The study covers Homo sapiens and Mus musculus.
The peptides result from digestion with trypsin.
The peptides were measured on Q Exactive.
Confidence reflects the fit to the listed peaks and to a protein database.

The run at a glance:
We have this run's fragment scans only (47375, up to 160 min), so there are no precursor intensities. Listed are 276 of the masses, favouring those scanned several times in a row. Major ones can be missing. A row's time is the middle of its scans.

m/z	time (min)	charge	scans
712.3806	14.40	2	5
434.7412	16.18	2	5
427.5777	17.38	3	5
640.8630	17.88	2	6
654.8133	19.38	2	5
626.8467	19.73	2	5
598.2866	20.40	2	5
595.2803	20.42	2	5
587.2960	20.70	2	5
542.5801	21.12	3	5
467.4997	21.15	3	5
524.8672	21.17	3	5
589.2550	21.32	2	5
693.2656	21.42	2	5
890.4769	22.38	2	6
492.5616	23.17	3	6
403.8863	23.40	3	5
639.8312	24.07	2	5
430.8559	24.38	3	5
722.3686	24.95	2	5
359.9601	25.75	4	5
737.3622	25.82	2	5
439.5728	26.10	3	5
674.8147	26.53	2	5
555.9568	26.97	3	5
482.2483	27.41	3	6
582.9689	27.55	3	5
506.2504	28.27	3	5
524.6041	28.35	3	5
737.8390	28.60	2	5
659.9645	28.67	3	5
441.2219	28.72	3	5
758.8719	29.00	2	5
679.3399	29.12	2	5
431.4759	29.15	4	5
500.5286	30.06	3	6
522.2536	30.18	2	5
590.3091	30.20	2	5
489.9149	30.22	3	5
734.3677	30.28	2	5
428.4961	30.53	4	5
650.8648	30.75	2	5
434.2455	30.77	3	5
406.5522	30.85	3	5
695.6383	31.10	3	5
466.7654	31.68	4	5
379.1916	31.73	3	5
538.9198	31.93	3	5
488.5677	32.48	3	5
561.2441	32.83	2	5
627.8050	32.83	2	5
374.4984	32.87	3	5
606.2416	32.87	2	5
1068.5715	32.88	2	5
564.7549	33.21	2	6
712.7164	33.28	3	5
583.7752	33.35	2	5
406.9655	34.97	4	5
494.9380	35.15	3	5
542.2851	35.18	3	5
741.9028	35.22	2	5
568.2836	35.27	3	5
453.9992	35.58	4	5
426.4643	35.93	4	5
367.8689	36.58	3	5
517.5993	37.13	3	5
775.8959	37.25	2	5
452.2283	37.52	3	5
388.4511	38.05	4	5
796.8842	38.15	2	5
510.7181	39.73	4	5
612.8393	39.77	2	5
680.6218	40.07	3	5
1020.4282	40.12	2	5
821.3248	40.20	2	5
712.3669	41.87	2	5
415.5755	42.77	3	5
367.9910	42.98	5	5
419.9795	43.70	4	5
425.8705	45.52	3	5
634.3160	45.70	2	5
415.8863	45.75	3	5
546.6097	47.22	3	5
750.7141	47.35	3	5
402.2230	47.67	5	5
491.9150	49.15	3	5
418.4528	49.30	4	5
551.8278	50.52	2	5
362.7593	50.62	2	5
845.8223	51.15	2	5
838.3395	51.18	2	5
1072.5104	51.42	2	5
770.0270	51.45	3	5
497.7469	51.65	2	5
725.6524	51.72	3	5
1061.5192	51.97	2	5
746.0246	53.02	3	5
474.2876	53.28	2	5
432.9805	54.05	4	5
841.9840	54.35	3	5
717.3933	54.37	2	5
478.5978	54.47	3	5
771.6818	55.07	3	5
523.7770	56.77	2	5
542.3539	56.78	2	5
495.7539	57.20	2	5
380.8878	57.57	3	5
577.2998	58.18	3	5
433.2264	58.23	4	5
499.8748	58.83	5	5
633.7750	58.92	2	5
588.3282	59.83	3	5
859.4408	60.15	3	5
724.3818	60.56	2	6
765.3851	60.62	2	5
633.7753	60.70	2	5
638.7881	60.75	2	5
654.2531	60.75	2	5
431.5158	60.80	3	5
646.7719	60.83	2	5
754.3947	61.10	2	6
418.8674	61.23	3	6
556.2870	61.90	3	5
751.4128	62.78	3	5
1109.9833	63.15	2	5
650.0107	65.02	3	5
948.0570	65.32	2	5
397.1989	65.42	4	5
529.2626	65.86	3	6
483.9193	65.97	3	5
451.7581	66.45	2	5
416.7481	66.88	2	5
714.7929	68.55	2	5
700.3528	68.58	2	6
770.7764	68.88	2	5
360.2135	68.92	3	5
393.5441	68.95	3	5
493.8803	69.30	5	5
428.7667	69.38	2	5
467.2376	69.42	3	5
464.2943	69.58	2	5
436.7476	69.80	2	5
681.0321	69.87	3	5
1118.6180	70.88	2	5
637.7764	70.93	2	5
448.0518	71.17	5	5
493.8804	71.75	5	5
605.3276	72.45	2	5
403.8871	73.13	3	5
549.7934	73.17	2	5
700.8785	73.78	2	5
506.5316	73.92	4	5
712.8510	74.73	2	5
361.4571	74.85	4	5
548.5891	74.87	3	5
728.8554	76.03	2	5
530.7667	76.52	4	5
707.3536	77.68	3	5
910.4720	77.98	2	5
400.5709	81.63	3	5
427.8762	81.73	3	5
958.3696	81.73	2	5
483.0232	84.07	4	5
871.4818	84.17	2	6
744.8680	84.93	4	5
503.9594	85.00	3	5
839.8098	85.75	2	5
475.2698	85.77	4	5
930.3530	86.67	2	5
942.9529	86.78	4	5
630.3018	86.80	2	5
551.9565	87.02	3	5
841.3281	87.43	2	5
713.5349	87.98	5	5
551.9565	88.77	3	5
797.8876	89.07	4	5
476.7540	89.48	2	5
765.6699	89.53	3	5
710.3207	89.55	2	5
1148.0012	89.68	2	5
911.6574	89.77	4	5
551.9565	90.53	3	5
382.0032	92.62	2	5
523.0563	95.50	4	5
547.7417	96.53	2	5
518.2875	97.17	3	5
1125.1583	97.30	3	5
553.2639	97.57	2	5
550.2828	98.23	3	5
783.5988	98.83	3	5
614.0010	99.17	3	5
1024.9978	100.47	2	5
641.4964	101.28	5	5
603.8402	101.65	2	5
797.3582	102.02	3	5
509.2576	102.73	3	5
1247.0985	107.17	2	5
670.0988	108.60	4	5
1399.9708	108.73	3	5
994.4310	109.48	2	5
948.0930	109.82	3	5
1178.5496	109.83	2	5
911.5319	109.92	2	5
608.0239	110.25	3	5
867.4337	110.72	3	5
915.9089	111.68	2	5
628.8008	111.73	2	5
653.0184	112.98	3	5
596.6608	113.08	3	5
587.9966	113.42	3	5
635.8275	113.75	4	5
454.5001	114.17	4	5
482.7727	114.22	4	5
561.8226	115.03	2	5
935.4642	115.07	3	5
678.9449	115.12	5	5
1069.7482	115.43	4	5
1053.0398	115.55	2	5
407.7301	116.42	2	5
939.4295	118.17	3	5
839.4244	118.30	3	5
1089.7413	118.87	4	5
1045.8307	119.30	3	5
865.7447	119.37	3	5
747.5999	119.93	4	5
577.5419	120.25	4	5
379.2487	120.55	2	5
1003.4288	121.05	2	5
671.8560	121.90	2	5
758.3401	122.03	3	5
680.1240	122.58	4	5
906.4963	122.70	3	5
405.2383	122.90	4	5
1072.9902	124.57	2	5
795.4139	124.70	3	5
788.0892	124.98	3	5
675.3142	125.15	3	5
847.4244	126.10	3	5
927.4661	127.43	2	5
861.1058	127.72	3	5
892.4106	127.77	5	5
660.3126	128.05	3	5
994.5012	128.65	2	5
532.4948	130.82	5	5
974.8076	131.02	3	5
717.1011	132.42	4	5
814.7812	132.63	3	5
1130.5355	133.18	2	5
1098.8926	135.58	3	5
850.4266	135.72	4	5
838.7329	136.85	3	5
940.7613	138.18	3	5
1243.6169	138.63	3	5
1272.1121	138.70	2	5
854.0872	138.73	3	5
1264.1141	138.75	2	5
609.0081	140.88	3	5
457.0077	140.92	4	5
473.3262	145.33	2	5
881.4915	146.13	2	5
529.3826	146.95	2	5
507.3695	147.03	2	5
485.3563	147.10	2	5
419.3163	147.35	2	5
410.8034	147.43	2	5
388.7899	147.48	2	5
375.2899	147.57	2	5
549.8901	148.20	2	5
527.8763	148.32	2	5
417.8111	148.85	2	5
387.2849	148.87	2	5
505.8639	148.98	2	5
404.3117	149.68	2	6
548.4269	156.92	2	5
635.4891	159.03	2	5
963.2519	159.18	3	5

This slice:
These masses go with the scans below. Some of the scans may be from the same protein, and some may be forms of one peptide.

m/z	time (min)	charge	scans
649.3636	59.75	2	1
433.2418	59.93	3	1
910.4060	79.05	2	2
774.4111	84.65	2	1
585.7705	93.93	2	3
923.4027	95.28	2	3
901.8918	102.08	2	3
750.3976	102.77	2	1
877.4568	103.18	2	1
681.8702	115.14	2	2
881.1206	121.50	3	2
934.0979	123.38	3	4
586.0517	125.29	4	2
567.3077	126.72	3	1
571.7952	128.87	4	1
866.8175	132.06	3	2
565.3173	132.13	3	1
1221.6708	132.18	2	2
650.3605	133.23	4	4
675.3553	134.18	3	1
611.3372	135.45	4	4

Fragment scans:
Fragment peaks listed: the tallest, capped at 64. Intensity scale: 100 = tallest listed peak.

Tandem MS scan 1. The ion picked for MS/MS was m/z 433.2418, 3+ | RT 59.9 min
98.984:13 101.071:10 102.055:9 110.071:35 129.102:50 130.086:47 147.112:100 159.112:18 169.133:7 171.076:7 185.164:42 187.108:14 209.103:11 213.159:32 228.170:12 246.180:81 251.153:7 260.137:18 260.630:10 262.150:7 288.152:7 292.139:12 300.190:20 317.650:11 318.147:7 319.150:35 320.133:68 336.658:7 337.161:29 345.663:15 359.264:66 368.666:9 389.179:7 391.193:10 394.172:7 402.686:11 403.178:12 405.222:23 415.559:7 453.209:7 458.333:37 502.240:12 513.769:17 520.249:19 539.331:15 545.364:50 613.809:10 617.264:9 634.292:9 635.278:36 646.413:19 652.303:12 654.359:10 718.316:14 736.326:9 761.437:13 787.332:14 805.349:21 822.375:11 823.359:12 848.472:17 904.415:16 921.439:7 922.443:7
Ions assigned: y1 +K (147.112), y2 +V (246.180), y3 +I (359.264), y4 +V (458.333), y5 +S (545.364), y6 +T (646.413), y7 +D (761.437), y8 +S (848.472), b3 +QAH (337.161), b6 +ISD (652.303), y1-H2O (129.102), y1-NH3 (130.086), y2-H2O (228.170), b3-H2O (319.150), b3-NH3 (320.133), b5-NH3 (520.249), b5-H2O(2+) (260.137), b5-NH3(2+) (260.630), b6-H2O (634.292), b6-NH3 (635.278), b6-H2O(2+) (317.650), b7-NH3 (736.326), b7-NH3(2+) (368.666), b8-H2O (822.375), b8-NH3 (823.359), b9-H2O (921.439), a1 (101.071), internal-SV-CO (159.112), internal-VI-CO (185.164), internal-SV (187.108), internal-AH (209.103), internal-VI (213.159), internal-TSV (288.152), internal-SVI (300.190), internal-DTSV (403.178), internal-HISD (453.209), imm(H) (110.071), b9-H2O 13C (922.443)
Leading candidate: QAHISDTSVIVK
Probability correct: 0.99

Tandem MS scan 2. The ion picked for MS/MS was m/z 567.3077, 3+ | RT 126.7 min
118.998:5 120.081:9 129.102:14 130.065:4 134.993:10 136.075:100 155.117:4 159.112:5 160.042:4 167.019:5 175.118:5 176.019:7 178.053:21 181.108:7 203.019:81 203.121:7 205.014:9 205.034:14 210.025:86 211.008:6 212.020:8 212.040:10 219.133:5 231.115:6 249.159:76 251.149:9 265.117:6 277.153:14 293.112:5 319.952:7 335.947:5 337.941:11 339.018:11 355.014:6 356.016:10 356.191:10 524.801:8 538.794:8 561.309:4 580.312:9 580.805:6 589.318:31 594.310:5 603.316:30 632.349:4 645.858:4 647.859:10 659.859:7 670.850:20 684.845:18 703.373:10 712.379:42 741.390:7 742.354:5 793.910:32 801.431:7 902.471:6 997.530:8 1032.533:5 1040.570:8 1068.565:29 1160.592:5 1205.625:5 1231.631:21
Ions assigned: y2 +IS (219.133), y3 +H (356.191), y11(2+) (647.859), y12(2+) +E (712.379), y13(2+) +Y (793.910), b2 +LY (277.153), b8 (1032.533), b12(2+) (741.390), y12-H2O(2+) (703.373), a2 (249.159), imm(Y) (136.075)
Leading candidate: LYEEEIRVLQAHIS
Probability correct: 0.80

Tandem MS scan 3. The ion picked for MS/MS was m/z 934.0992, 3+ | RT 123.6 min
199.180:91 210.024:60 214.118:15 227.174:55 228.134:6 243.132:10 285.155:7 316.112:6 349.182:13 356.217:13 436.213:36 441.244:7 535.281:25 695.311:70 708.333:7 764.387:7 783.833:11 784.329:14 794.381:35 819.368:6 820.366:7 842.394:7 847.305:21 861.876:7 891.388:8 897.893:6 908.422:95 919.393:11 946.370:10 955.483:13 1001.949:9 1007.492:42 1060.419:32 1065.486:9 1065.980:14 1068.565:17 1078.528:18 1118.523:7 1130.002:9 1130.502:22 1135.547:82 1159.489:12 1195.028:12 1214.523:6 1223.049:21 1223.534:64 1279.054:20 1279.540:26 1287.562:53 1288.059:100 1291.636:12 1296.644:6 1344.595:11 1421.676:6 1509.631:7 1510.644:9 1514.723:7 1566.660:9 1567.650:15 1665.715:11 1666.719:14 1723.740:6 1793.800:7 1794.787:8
Ions assigned: nothing assigned
Leading candidate: unidentified

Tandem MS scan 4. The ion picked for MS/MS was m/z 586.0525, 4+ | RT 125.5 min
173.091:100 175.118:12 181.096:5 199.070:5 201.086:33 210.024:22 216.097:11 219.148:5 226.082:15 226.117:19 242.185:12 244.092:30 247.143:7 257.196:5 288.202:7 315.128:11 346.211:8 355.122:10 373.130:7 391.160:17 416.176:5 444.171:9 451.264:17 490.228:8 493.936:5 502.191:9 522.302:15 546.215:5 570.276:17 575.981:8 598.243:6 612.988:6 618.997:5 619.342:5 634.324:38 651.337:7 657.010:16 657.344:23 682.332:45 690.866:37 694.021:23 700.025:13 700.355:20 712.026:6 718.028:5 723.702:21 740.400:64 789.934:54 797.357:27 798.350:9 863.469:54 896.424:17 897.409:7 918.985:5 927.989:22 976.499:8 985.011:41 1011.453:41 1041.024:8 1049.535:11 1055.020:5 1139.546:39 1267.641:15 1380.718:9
Ions assigned: y1 +R (175.118), y2 +L (288.202), y3 +Y (451.264), y4 +A (522.302), y5 +C(+57.02) (682.332), y6 +D (797.357), y7 +V (896.424), y8 +D (1011.453), y9 +K (1139.546), y9(2+) (570.276), y10 +K (1267.641), y10(2+) (634.324), y11 +L (1380.718), y11(2+) (690.866), y12(2+) +V (740.400), y12(3+) (493.936), y13(2+) +V (789.934), y14(2+) +F (863.469), y14(3+) (575.981), y15(2+) +E (927.989), y15(3+) (618.997), y16(2+) +N (985.011), y16(3+) (657.010), y17(2+) +E (1049.535), y17(3+) (700.025), y18(3+) +A (723.702), b2 +AT (173.091), y15-H2O(2+) (918.985), y16-NH3(2+) (976.499), y17-NH3(2+) (1041.024), b3-H2O (226.117), b6-H2O (598.243), internal-AE (201.086), internal-EN-CO (216.097), internal-FV-CO (219.148), internal-EN-H2O (226.082), internal-LK (242.185), internal-EN (244.092), internal-FV (247.143), internal-KK (257.196), internal-AEN (315.128), internal-FVV (346.211), internal-NEF (391.160), internal-TAEN (416.176), internal-AENE (444.171), internal-NEFV (490.228), y16(3+) 13C (657.344), y17(3+) 13C (700.355)
Leading candidate: ATAENEFVVLKKDVDC(+57.02)AYLR
Probability correct: 0.99

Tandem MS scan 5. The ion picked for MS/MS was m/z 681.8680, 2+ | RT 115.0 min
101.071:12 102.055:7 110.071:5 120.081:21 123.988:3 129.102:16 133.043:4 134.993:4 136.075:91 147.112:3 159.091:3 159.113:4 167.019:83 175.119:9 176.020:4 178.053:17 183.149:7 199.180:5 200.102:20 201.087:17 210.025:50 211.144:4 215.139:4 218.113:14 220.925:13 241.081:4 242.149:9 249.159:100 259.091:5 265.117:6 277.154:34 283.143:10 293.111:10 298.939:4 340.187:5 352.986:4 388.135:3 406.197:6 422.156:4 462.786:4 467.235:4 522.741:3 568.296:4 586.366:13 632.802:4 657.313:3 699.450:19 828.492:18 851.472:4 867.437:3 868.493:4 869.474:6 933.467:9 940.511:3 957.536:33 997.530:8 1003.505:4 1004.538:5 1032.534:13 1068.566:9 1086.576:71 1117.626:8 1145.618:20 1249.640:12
Ions assigned: y2 +QA (218.113), y5 +RVL (586.366), y6 +I (699.450), y7 +E (828.492), y8 +E (957.536), y9 +E (1086.576), y10 +Y (1249.640), b2 +LY (277.154), b3 +E (406.197), b7 (933.467), b7(2+) (467.235), b8 +V (1032.534), b9 +L (1145.618), y2-H2O (200.102), y2-NH3 (201.087), y8-NH3 (940.511), y9-H2O (1068.566), a2 (249.159), a8 (1004.538), a9 (1117.626), internal-EE-H2O (241.081), internal-LQ (242.149), internal-EE (259.091), internal-YE-CO (265.117), internal-YE (293.111), internal-EEE (388.135), internal-YEE (422.156), imm(Q) (101.071), imm(E) (102.055), imm(Y) (136.075)
Leading candidate: LYEEEIRVLQA
Probability correct: 0.99

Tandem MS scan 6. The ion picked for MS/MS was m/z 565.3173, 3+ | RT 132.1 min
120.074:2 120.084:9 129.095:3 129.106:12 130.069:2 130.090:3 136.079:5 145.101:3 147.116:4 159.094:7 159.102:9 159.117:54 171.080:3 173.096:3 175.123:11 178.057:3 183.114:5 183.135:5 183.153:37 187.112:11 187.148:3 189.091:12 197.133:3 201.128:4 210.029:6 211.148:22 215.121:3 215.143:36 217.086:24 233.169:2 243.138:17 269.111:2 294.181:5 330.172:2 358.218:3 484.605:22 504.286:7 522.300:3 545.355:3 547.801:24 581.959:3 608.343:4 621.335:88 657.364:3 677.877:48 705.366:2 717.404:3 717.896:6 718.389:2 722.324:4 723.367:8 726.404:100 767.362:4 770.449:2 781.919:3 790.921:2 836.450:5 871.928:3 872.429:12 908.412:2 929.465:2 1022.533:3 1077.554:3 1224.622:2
Ions assigned: y4 (545.355), y8(2+) (504.286), y9(2+) +S (547.801), y10(2+) +F (621.335), y11(2+) +L (677.877), y12(2+) +P (726.404), y12(3+) (484.605), y13(2+) +E (790.921), y5-NH3 (657.364), y6-NH3 (770.449), y12-H2O(2+) (717.404), y12-NH3(2+) (717.896), y13-H2O(2+) (781.919)
Leading candidate: LEPLFSGYIETLRR
Probability correct: 0.99

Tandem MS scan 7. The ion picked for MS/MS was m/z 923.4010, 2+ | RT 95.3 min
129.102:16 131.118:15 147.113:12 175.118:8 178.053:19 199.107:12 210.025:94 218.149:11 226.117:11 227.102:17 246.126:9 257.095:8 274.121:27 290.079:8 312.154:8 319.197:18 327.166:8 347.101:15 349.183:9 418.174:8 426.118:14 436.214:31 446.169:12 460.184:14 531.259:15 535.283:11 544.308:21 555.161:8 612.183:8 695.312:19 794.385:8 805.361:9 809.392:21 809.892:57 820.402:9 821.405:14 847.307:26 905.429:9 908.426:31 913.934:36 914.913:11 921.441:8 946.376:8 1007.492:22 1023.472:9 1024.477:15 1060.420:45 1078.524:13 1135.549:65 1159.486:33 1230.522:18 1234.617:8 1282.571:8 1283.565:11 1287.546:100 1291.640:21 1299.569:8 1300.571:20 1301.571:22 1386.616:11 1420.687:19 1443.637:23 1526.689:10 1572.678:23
Ions assigned: nothing assigned
Leading candidate: no confident match

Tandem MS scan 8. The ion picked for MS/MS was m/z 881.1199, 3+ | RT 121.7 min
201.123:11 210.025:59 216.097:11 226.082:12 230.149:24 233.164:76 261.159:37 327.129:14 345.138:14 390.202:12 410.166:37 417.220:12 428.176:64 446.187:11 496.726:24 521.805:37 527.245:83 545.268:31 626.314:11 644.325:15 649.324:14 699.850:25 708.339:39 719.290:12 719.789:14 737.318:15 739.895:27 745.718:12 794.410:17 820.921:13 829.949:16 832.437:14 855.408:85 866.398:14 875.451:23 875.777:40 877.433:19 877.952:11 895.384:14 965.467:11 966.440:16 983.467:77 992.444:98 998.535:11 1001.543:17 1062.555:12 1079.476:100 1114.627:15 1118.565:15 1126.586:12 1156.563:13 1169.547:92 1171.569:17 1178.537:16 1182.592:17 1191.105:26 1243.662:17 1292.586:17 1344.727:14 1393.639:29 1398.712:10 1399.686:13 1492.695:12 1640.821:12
Ions assigned: y3 +NQR (417.220), y5 +YQ (708.339), y6 +F (855.408), y7 +Q (983.467), y8 +W (1169.547), y9(2+) +K (649.324), y10 +T (1398.712), y10(2+) (699.850), y12 +LE (1640.821), y12(2+) (820.921), y15(2+) +NKL (998.535), y16(2+) +Q (1062.555), y17(2+) +Q (1126.586), y18(2+) +E (1191.105), y18(3+) (794.410), b2 +FL (261.159), b3 +E (390.202), b8 (1001.543), b9 +L (1114.627), b10 +E (1243.662), b11 +T (1344.727), b13(2+) +KW (829.949), y7-NH3 (966.440), y18-NH3(2+) (1182.592), a2 (233.164), prec-NH3(3+) (875.451), internal-TK (230.149), prec-NH3(3+) 13C (875.777)
Leading candidate: FLEQQNKLLETKWQFYQNQR
Probability correct: 0.99

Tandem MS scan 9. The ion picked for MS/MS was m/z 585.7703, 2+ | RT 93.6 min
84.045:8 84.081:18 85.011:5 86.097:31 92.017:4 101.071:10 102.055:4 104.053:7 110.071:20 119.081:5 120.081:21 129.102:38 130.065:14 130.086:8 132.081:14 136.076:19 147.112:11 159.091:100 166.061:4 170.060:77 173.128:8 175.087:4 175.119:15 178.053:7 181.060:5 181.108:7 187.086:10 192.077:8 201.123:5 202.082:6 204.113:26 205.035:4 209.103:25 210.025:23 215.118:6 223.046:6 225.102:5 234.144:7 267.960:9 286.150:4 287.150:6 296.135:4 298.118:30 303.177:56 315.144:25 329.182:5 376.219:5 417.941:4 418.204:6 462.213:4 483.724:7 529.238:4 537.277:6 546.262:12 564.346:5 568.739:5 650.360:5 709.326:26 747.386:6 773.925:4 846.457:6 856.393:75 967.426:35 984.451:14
Ions assigned: y1 +R (175.119), y2 +Q (303.177), y3 +N(+0.98) (418.204), y4 +Q (546.262), y5 +Y (709.326), y6 +F (856.393), y7 +Q (984.451), b2 +WQ (315.144), b3 +F (462.213), y2-NH3 (286.150), y4-NH3 (529.238), y7-NH3 (967.426), b2-NH3 (298.118), a2 (287.150), imm(Q-NH3) (84.045), imm(Q) (101.071), imm(F) (120.081), imm(Y) (136.076), imm(W) (159.091)
Leading candidate: WQFYQN(+0.98)QR
Probability correct: 0.98

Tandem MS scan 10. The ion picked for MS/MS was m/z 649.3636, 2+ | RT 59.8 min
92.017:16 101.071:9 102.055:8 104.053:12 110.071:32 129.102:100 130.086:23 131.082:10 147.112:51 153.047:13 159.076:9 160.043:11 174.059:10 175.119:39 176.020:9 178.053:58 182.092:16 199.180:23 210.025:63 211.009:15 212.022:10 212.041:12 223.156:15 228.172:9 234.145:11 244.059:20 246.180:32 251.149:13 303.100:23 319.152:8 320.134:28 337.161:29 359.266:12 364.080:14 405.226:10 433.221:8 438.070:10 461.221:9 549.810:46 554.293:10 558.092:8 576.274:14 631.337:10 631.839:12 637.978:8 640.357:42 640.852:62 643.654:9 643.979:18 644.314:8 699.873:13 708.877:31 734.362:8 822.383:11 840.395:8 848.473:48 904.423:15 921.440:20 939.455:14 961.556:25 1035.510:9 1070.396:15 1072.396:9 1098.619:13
The same neutral mass as scan 1, in a different charge state and at about the same time. The peaks in common include scan 1's b3, y1, y2, y3 and y8.
Ions assigned: y1 +K (147.112), y2 +V (246.180), y3 +I (359.266), y8 (848.473), y9 +I (961.556), y10 +H (1098.619), y10(2+) (549.810), b3 +QAH (337.161), b8 (840.395), b9 +V (939.455), y1-H2O (129.102), y1-NH3 (130.086), y2-H2O (228.172), b2-H2O (182.092), b3-H2O (319.152), b3-NH3 (320.134), b4-NH3 (433.221), b8-H2O (822.383), b9-H2O (921.440), b9-H2O(2+) (461.221), b10-NH3 (1035.510), a1 (101.071), prec-H2O(2+) (640.357), prec-NH3(2+) (640.852), internal-HI-CO (223.156), internal-HI (251.149), imm(H) (110.071)
Leading candidate: QAHISDTSVIVK
Probability correct: 0.90

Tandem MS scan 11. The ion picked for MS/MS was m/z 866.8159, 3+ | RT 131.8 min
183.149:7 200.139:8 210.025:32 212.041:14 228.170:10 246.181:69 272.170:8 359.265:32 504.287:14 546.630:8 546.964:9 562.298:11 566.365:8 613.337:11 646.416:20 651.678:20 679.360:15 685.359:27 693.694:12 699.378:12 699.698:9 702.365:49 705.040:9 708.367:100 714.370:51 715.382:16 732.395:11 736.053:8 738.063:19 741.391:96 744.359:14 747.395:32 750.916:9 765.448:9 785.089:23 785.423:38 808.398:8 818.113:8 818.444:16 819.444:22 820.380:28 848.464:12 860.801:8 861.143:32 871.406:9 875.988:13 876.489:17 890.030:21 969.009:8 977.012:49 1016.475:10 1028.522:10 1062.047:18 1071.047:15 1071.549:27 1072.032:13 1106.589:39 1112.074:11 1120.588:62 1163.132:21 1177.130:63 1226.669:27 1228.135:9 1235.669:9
Against scan 10, this peptide measures about 1300.71 Da heavier. Shared peaks include scan 10's y2, y3 and y8.
Ions assigned: y2 +VK (246.181), y3 +I (359.265), y6 +TSV (646.416), y8 +SD (848.464), y16(2+) (890.030), b4 (562.298), b6 +EE (820.380), b11(2+) (715.382), b12(2+) +A (750.916), b13(2+) +H (819.444), b14(2+) +I (875.988), b16(2+) +SD (977.012), b18(2+) +TS (1071.047), b19(2+) +V (1120.588), b20(2+) +I (1177.130), b21(2+) +V (1226.669), y2-H2O (228.170), b8-H2O (1071.549), b18-H2O(2+) (1062.047), b19-NH3(2+) (1112.074), prec-H2O(3+) (860.801), prec-NH3(3+) (861.143), b14(2+) 13C (876.489)
Leading candidate: RLYEEEIRVLQAHISDTSVIVK
Probability correct: 0.99

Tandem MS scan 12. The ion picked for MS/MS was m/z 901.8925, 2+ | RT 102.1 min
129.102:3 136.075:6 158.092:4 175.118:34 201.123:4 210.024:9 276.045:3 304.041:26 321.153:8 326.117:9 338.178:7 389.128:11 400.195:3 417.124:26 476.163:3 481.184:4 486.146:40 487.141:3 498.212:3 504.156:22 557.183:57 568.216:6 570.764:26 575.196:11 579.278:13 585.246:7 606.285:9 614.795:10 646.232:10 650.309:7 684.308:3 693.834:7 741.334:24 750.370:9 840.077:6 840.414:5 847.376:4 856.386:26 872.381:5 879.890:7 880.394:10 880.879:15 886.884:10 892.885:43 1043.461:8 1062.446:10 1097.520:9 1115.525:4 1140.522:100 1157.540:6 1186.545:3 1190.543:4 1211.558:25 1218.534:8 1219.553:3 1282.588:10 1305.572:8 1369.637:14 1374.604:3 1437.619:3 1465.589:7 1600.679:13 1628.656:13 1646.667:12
Ions assigned: y1 +R (175.118), y2 +Y (338.178), y3 +C(+57.02) (498.212), y4 +S (585.246), y5 +V (684.308), y6 +G (741.334), y9 +PYR (1157.540), y9(2+) (579.278), y10(2+) +A (614.795), y11(2+) +A (650.309), y12(2+) +S (693.834), y13(2+) +I (750.370), b2 +C(+39.99)C(+57.02) (304.041), b3 +I (417.124), b4 +S (504.156), b5 +A (575.196), b6 +A (646.232), b9 +PYR (1062.446), b11 +GV (1218.534), b12 +S (1305.572), b13 +C(+57.02) (1465.589), b14 +Y (1628.656), y1-NH3 (158.092), y2-NH3 (321.153), y3-NH3 (481.184), y4-NH3 (568.216), y7-NH3 (880.394), y8-NH3 (1043.461), y9-NH3 (1140.522), y9-NH3(2+) (570.764), y10-NH3 (1211.558), y10-NH3(2+) (606.285), y11-NH3 (1282.588), y12-NH3 (1369.637), b4-H2O (486.146), b5-H2O (557.183), a2 (276.045), a3 (389.128), a4 (476.163), a11 (1190.543), prec-H2O(2+) (892.885), internal-IS (201.123), imm(Y) (136.075)
Leading candidate: C(+39.99)C(+57.02)ISAAPYRGVSC(+57.02)YR
Probability correct: 0.90

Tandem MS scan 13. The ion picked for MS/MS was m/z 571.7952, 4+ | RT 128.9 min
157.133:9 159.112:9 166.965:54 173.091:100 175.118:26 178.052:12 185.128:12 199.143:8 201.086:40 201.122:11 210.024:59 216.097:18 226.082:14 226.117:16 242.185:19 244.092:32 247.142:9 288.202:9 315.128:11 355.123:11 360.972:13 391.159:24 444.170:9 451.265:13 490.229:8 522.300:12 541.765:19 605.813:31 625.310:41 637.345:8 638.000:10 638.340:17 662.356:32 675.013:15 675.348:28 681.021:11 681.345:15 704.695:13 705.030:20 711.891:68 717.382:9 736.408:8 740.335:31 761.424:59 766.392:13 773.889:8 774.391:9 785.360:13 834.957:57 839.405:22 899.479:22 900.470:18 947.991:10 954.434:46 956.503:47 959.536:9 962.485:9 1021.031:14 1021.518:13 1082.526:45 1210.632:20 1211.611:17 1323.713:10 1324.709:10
Relative to scan 4, this peptide measures about 57.03 Da lighter. Shared peaks include scan 4's b2, y1, y2, y3 and y4. Moved by the same mass: scan 4's y5 to 625.310, y6 to 740.335, y7 to 839.405, y8 to 954.434, y9 to 1082.526.
Ions assigned: y1 +R (175.118), y2 +L (288.202), y3 +Y (451.265), y4 +A (522.300), y5 +C (625.310), y6 +D (740.335), y7 +V (839.405), y8 +D (954.434), y9 +K (1082.526), y9(2+) (541.765), y10 +K (1210.632), y10(2+) (605.813), y11 +L (1323.713), y11(2+) (662.356), y12(2+) +V (711.891), y13(2+) +V (761.424), y14(2+) +F (834.957), y15(2+) +E (899.479), y16(2+) +N (956.503), y16(3+) (638.000), y17(2+) +E (1021.031), y17(3+) (681.021), y18(3+) +A (704.695), b2 +AT (173.091), y16-NH3(2+) (947.991), b3-H2O (226.117), internal-VV (199.143), internal-AE (201.086), internal-EN-CO (216.097), internal-EN-H2O (226.082), internal-LK (242.185), internal-EN (244.092), internal-FV (247.142), internal-AEN (315.128), internal-NEF (391.159), internal-AENE (444.170), internal-NEFV (490.229), y16(3+) 13C (638.340), y18(3+) 13C (705.030), y11 13C (1324.709)
Leading candidate: ATAENEFVVLKKDVDCAYLR
Probability correct: 0.99

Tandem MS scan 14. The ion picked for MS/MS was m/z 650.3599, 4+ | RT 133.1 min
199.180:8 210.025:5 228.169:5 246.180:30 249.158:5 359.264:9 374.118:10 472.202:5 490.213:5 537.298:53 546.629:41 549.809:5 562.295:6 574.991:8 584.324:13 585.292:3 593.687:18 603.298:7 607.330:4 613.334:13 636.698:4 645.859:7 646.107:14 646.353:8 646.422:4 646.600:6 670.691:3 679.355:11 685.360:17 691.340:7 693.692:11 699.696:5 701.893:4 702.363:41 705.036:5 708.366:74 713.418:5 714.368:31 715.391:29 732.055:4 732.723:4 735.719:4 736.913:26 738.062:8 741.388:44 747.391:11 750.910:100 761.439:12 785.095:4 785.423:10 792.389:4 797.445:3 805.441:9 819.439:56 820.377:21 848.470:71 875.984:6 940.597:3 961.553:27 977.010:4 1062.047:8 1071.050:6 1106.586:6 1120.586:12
The same neutral mass as scan 11, in a different charge state. The peaks in common include scan 11's b13(2+), b14(2+), b16(2+), b18(2+), b19(2+), y2, y3 and y8.
Ions assigned: y2 +VK (246.180), y3 +I (359.264), y7 (761.439), y8 +S (848.470), y9 +I (961.553), y10(2+) +H (549.809), y16(3+) (593.687), y17(3+) +E (636.698), b4 (562.295), b5 +E (691.340), b6 +E (820.377), b11(2+) (715.391), b12(2+) +A (750.910), b13(2+) +H (819.439), b13(3+) (546.629), b14(2+) +I (875.984), b14(3+) (584.324), b15(3+) +S (613.334), b16(2+) +D (977.010), b17(3+) +T (685.360), b18(2+) +S (1071.050), b18(3+) (714.368), b19(2+) +V (1120.586), b19(3+) (747.391), y2-H2O (228.169), b18-H2O(2+) (1062.047), a6 (792.389), prec-H2O(4+) (645.859), prec-NH3(4+) (646.107), prec-NH3(4+) 13C (646.353), prec-NH3(4+) 13C2 (646.600)
Leading candidate: RLYEEEIRVLQAHISDTSVIVK
Probability correct: 0.99

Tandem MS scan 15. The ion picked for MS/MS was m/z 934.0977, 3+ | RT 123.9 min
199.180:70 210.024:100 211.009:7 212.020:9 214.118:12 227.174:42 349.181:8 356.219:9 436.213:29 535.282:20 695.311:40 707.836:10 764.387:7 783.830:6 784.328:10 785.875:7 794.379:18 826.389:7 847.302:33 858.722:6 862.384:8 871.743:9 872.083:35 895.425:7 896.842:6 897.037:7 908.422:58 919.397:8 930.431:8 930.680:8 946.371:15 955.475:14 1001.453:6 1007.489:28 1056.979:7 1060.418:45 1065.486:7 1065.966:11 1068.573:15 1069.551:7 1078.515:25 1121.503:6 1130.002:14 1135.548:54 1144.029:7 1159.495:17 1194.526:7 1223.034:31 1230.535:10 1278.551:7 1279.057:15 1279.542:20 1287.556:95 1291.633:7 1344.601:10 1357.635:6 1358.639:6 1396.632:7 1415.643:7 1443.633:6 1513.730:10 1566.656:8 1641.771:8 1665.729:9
Ions assigned: nothing assigned
Leading candidate: unassigned

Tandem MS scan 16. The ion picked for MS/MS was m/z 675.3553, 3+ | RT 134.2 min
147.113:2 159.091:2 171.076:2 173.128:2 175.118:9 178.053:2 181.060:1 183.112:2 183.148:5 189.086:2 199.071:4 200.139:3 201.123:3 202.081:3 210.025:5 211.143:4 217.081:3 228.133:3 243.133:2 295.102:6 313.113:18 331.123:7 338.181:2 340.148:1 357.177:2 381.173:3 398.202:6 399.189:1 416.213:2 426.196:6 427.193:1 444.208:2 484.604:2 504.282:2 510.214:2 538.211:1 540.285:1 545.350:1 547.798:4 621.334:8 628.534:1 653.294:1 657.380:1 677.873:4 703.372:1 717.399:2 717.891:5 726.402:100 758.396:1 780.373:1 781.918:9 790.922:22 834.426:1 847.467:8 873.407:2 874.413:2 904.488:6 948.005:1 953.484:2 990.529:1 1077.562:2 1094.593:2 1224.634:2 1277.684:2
Compared with scan 6, the neutral mass is about 330.11 Da heavier. Recurring here: scan 6's y4, y8(2+), y9(2+), y10(2+), y11(2+), y12(2+) and y13(2+).
Ions assigned: y1 +R (175.118), y4 +TLR (545.350), y8(2+) (504.282), y9 +S (1094.593), y9(2+) (547.798), y10(2+) +F (621.334), y11(2+) +L (677.873), y12(2+) +P (726.402), y13(2+) +E (790.922), y14(2+) +L (847.467), y15(2+) +N (904.488), y16(2+) +S (948.005), b2 +ES (217.081), b3 +N (331.123), b4 +L (444.208), y8-NH3 (990.529), y9-NH3 (1077.562), y10-NH3 (1224.634), y12-H2O(2+) (717.399), y12-NH3(2+) (717.891), y13-H2O(2+) (781.918), b2-H2O (199.071), b3-H2O (313.113), b4-H2O (426.196), a2 (189.086), a4 (416.213), internal-PL-CO (183.148), internal-NL-CO (200.139), internal-SN (202.081), internal-PL (211.143), internal-NL (228.133), internal-LE (243.133), internal-NLE (357.177)
Leading candidate: ESNLEPLFSGYIETLRR
Probability correct: 0.99

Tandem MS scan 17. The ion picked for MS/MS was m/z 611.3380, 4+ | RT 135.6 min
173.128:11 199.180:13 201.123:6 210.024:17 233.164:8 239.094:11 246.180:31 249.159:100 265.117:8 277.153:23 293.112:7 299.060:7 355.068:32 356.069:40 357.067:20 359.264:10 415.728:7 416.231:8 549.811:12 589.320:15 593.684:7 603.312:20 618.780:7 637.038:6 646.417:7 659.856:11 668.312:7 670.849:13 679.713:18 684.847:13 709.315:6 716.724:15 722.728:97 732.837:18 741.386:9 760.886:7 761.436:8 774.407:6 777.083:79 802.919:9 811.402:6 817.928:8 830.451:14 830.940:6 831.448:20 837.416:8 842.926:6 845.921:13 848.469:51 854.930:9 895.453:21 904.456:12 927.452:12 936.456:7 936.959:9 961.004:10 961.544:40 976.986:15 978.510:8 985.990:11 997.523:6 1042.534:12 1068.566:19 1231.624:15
Relative to scan 14, this peptide measures about 156.09 Da lighter. Shared peaks include that scan's y2, y3, y7, y8, y9, y10(2+) and y16(3+). Shifted by that mass, divided by the ion's charge: scan 14's b13(2+) to 741.386 (b12(2+) here), b19(2+) to 1042.534 (b18(2+) here).
Ions assigned: y2 +VK (246.180), y3 +I (359.264), y6 +TSV (646.417), y7 +D (761.436), y8 +S (848.469), y9 +I (961.544), y10(2+) +H (549.811), y16(3+) (593.684), y18(3+) +EE (679.713), y19(3+) +E (722.728), y20(3+) +Y (777.083), b2 +LY (277.153), b12(2+) (741.386), b18(2+) (1042.534), y8-H2O (830.451), y8-NH3 (831.448), y8-H2O(2+) (415.728), y8-NH3(2+) (416.231), a2 (249.159), internal-IS-CO (173.128), internal-IS (201.123), internal-YE-CO (265.117), internal-YE (293.112)
Leading candidate: LYEEEIRVLQAHISDTSVIVK
Probability correct: 0.99

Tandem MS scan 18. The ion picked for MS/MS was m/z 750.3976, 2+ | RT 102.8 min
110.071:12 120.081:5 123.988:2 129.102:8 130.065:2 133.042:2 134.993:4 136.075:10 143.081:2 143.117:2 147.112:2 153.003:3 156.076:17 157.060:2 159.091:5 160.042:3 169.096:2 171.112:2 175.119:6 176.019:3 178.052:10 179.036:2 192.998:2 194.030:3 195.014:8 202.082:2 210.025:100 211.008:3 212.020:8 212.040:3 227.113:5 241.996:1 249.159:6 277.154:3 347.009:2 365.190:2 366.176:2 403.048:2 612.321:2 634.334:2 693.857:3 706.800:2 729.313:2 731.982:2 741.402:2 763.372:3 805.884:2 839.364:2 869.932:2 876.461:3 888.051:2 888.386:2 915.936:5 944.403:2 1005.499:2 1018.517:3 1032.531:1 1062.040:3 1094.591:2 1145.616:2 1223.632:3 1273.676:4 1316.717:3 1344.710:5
Relative to scan 5, the neutral mass is about 137.06 Da heavier. The peaks in common include that scan's b2, b8 and b9. Shifted by that mass: scan 5's y8 to 1094.591 (y9 here), y9 to 1223.632 (y10 here).
Ions assigned: y1 +H (156.076), y2 +A (227.113), y9 (1094.591), y10 +E (1223.632), y10(2+) (612.321), y11(2+) +Y (693.857), b2 +LY (277.154), b8 (1032.531), b9 +L (1145.616), b10 +Q (1273.676), b11 +A (1344.710), a2 (249.159), a11 (1316.717), imm(H) (110.071), imm(Y) (136.075)
Leading candidate: LYEEEIRVLQAH
Probability correct: 0.99

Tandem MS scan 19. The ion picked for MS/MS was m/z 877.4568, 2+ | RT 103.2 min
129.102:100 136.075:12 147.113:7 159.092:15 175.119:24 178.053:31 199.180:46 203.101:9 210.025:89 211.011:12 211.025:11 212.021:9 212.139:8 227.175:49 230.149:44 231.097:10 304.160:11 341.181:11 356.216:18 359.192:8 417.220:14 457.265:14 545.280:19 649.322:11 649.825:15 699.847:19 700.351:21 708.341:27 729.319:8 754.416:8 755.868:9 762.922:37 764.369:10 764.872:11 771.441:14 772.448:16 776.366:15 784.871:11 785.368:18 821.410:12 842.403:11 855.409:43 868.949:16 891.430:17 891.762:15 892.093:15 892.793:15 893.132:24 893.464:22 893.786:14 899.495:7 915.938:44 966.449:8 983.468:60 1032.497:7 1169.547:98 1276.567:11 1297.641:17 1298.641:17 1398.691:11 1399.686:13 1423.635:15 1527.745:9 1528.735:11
Against scan 8, this peptide measures about 887.44 Da lighter. The peaks in common include scan 8's y3, y5, y6, y7, y8, y9(2+), y10 and y10(2+). Shifted by that mass: that scan's b10 to 356.216 (b3 here).
Ions assigned: y1 +R (175.119), y3 +NQ (417.220), y4 +Q (545.280), y5 +Y (708.341), y6 +F (855.409), y7 +Q (983.468), y8 +W (1169.547), y9 +K (1297.641), y9(2+) (649.322), y10 +T (1398.691), y10(2+) (699.847), y11(2+) +E (764.369), b2 +LL (227.175), b3 +E (356.216), b4 +T (457.265), b6 +KW (771.441), b7 +Q (899.495), y7-NH3 (966.449), b6-NH3 (754.416), a2 (199.180), internal-ET-CO (203.101), internal-TK-H2O (212.139), internal-TK (230.149), internal-ET (231.097), internal-ETK-H2O (341.181), internal-ETK (359.192), imm(Y) (136.075), imm(W) (159.092), y9(2+) 13C (649.825), y10(2+) 13C (700.351), y11(2+) 13C (764.872), y9 13C (1298.641), y10 13C (1399.686)
Leading candidate: LLETKWQFYQNQR
Probability correct: 0.99

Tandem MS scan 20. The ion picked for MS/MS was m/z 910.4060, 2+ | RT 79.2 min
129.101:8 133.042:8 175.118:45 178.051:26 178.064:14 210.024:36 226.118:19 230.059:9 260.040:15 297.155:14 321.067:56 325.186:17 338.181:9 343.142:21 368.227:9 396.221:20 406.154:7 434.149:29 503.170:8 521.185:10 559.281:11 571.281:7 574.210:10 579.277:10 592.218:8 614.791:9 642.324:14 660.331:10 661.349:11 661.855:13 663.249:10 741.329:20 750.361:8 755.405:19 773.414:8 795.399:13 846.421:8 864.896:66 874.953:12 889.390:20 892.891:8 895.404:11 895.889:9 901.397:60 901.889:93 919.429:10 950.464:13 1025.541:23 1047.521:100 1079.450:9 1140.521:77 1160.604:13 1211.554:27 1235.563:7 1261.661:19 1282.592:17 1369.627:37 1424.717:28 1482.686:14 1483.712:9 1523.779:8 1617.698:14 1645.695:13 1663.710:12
Against scan 12, the neutral mass is about 17.03 Da heavier. Recurring here: scan 12's y1, y2, y6, y9(2+), y10(2+) and y13(2+). Shifted by that mass: scan 12's b2 to 321.067, b3 to 434.149, b4 to 521.185, b5 to 592.218, b6 to 663.249.
Ions assigned: y1 +R (175.118), y2 +Y (338.181), y6 (741.329), y9(2+) +PYR (579.277), y10(2+) +A (614.791), y13(2+) +ISA (750.361), b2 +C(+57.02)C(+57.02) (321.067), b3 +I (434.149), b4 +S (521.185), b5 +A (592.218), b6 +A (663.249), b11 (1235.563), b14 +SC(+57.02)Y (1645.695), y9-NH3 (1140.521), y10-NH3 (1211.554), y11-NH3 (1282.592), y12-NH3 (1369.627), y13-NH3 (1482.686), b4-H2O (503.170), b5-H2O (574.210), a1 (133.042), a3 (406.154), a14 (1617.698), prec-H2O(2+) (901.397), prec-NH3(2+) (901.889)
Leading candidate: C(+57.02)C(+57.02)ISAAPYRGVSC(+57.02)YR
Probability correct: 0.99

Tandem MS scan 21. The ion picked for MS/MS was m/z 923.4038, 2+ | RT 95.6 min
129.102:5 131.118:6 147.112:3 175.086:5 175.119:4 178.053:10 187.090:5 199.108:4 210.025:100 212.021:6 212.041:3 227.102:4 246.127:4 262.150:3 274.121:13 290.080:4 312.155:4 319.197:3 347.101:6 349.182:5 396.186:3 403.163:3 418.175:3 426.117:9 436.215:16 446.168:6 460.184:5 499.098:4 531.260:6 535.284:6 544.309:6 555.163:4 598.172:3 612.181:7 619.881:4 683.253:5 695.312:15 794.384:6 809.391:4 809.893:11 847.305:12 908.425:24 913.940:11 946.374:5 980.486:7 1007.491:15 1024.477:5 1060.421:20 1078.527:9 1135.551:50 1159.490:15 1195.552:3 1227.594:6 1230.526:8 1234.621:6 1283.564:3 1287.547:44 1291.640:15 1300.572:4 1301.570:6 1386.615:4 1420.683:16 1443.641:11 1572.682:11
Ions assigned: nothing assigned
Leading candidate: unknown

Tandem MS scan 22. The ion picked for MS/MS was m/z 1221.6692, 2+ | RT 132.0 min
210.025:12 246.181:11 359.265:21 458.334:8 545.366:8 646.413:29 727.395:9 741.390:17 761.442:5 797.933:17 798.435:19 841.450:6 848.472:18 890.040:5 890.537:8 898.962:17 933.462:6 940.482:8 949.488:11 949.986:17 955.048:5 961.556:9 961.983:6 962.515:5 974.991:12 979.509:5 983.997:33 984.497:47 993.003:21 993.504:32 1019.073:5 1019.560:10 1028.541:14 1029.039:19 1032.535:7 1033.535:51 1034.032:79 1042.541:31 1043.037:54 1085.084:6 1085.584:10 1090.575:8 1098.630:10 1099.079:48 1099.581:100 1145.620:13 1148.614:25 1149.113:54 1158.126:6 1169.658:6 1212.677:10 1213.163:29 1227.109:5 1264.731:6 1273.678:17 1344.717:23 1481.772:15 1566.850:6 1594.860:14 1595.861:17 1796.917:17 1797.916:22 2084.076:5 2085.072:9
Same neutral mass as scan 17, in a different charge state, but 4 min earlier. Shared peaks include scan 17's b12(2+), b18(2+), y2, y3, y6, y7, y8 and y9.
Ions assigned: y2 +VK (246.181), y3 +I (359.265), y4 +V (458.334), y5 +S (545.366), y6 +T (646.413), y7 +D (761.442), y8 +S (848.472), y9 +I (961.556), y11 +AH (1169.658), y18(2+) (1019.073), b7 (933.462), b8 +V (1032.535), b9 +L (1145.620), b10 +Q (1273.678), b11 +A (1344.717), b12 +H (1481.772), b12(2+) (741.390), b13 +I (1594.860), b13(2+) (797.933), b14(2+) +S (841.450), b15 +D (1796.917), b15(2+) (898.962), b16(2+) +T (949.488), b17(2+) +S (993.003), b18 +V (2084.076), b18(2+) (1042.541), b19(2+) +I (1099.079), b20(2+) +V (1148.614), b16-H2O(2+) (940.482), b17-H2O(2+) (983.997), b17-NH3(2+) (984.497), b18-H2O(2+) (1033.535), b18-NH3(2+) (1034.032), b19-NH3(2+) (1090.575), prec-NH3(2+) (1213.163), b13(2+) 13C (798.435), b16(2+) 13C (949.986), b17(2+) 13C (993.504), b18(2+) 13C (1043.037), b19(2+) 13C (1099.581), b20(2+) 13C (1149.113), b13 13C (1595.861), b15 13C (1797.916), b18 13C (2085.072)
Leading candidate: LYEEEIRVLQAHISDTSVIVK
Probability correct: 0.99

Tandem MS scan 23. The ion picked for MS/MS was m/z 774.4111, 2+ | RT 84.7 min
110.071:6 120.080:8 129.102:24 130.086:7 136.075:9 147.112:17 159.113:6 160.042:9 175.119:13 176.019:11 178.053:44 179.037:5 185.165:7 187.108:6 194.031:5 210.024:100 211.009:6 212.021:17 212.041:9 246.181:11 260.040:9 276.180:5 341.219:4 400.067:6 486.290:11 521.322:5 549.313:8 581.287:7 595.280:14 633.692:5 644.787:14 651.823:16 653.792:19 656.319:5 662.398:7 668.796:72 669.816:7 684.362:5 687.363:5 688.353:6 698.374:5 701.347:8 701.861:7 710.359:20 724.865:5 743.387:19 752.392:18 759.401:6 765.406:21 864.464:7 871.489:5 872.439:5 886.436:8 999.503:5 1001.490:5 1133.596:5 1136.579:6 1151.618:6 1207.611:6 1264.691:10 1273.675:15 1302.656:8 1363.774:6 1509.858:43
Ions assigned: nothing assigned
Leading candidate: unassigned

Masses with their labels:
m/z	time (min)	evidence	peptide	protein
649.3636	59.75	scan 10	QAHISDTSVIVK	KRT85 of Homo sapiens (or a close relative), a contaminant
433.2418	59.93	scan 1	QAHISDTSVIVK	KRT85 of Homo sapiens (or a close relative), a contaminant
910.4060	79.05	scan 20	C(+57.02)C(+57.02)ISAAPYRGVSC(+57.02)YR	KRT85 of Homo sapiens (or a close relative), a contaminant
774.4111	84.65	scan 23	not assigned	-
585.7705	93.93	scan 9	WQFYQN(+0.98)QR	KRT85 of Homo sapiens (or a close relative), a contaminant
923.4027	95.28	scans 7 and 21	not assigned	-
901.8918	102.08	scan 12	C(+39.99)C(+57.02)ISAAPYRGVSC(+57.02)YR	KRT85 of Homo sapiens (or a close relative), a contaminant
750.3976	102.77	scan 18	LYEEEIRVLQAH	KRT85 of Homo sapiens (or a close relative), a contaminant
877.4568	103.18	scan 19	LLETKWQFYQNQR	KRT85 of Homo sapiens (or a close relative), a contaminant
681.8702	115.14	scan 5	LYEEEIRVLQA	KRT85 of Homo sapiens (or a close relative), a contaminant
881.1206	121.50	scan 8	FLEQQNKLLETKWQFYQNQR	KRT85 of Homo sapiens (or a close relative), a contaminant
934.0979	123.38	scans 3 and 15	not assigned	-
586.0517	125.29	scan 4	ATAENEFVVLKKDVDC(+57.02)AYLR	KRT85 of Homo sapiens (or a close relative), a contaminant
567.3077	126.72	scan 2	LYEEEIRVLQAHIS (uncertain)	KRT85 of Homo sapiens (or a close relative), a contaminant, if the peptide is right
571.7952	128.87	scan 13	ATAENEFVVLKKDVDCAYLR	KRT85 of Homo sapiens (or a close relative), a contaminant
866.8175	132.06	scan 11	RLYEEEIRVLQAHISDTSVIVK	KRT85 of Homo sapiens (or a close relative), a contaminant
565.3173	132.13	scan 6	LEPLFSGYIETLRR	KRT85 of Homo sapiens (or a close relative), a contaminant
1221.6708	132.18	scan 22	LYEEEIRVLQAHISDTSVIVK	KRT85 of Homo sapiens (or a close relative), a contaminant
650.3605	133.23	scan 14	RLYEEEIRVLQAHISDTSVIVK	KRT85 of Homo sapiens (or a close relative), a contaminant
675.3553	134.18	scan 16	ESNLEPLFSGYIETLRR	KRT85 of Homo sapiens (or a close relative), a contaminant
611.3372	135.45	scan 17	LYEEEIRVLQAHISDTSVIVK	KRT85 of Homo sapiens (or a close relative), a contaminant

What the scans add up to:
- Scans 1, 4, 5, 6, 8, 9, 10, 11, 12, 13, 14, 16, 17, 18, 19, 20 and 22: 12 peptides of Keratin, type II cuticular Hb5 (KRT85, P78386, Homo sapiens), a common contaminant. These scans cover residues 32-46, 143-162, 165-181, 219-238 and 258-279 of its 507 residues. Scan 2 may belong here too.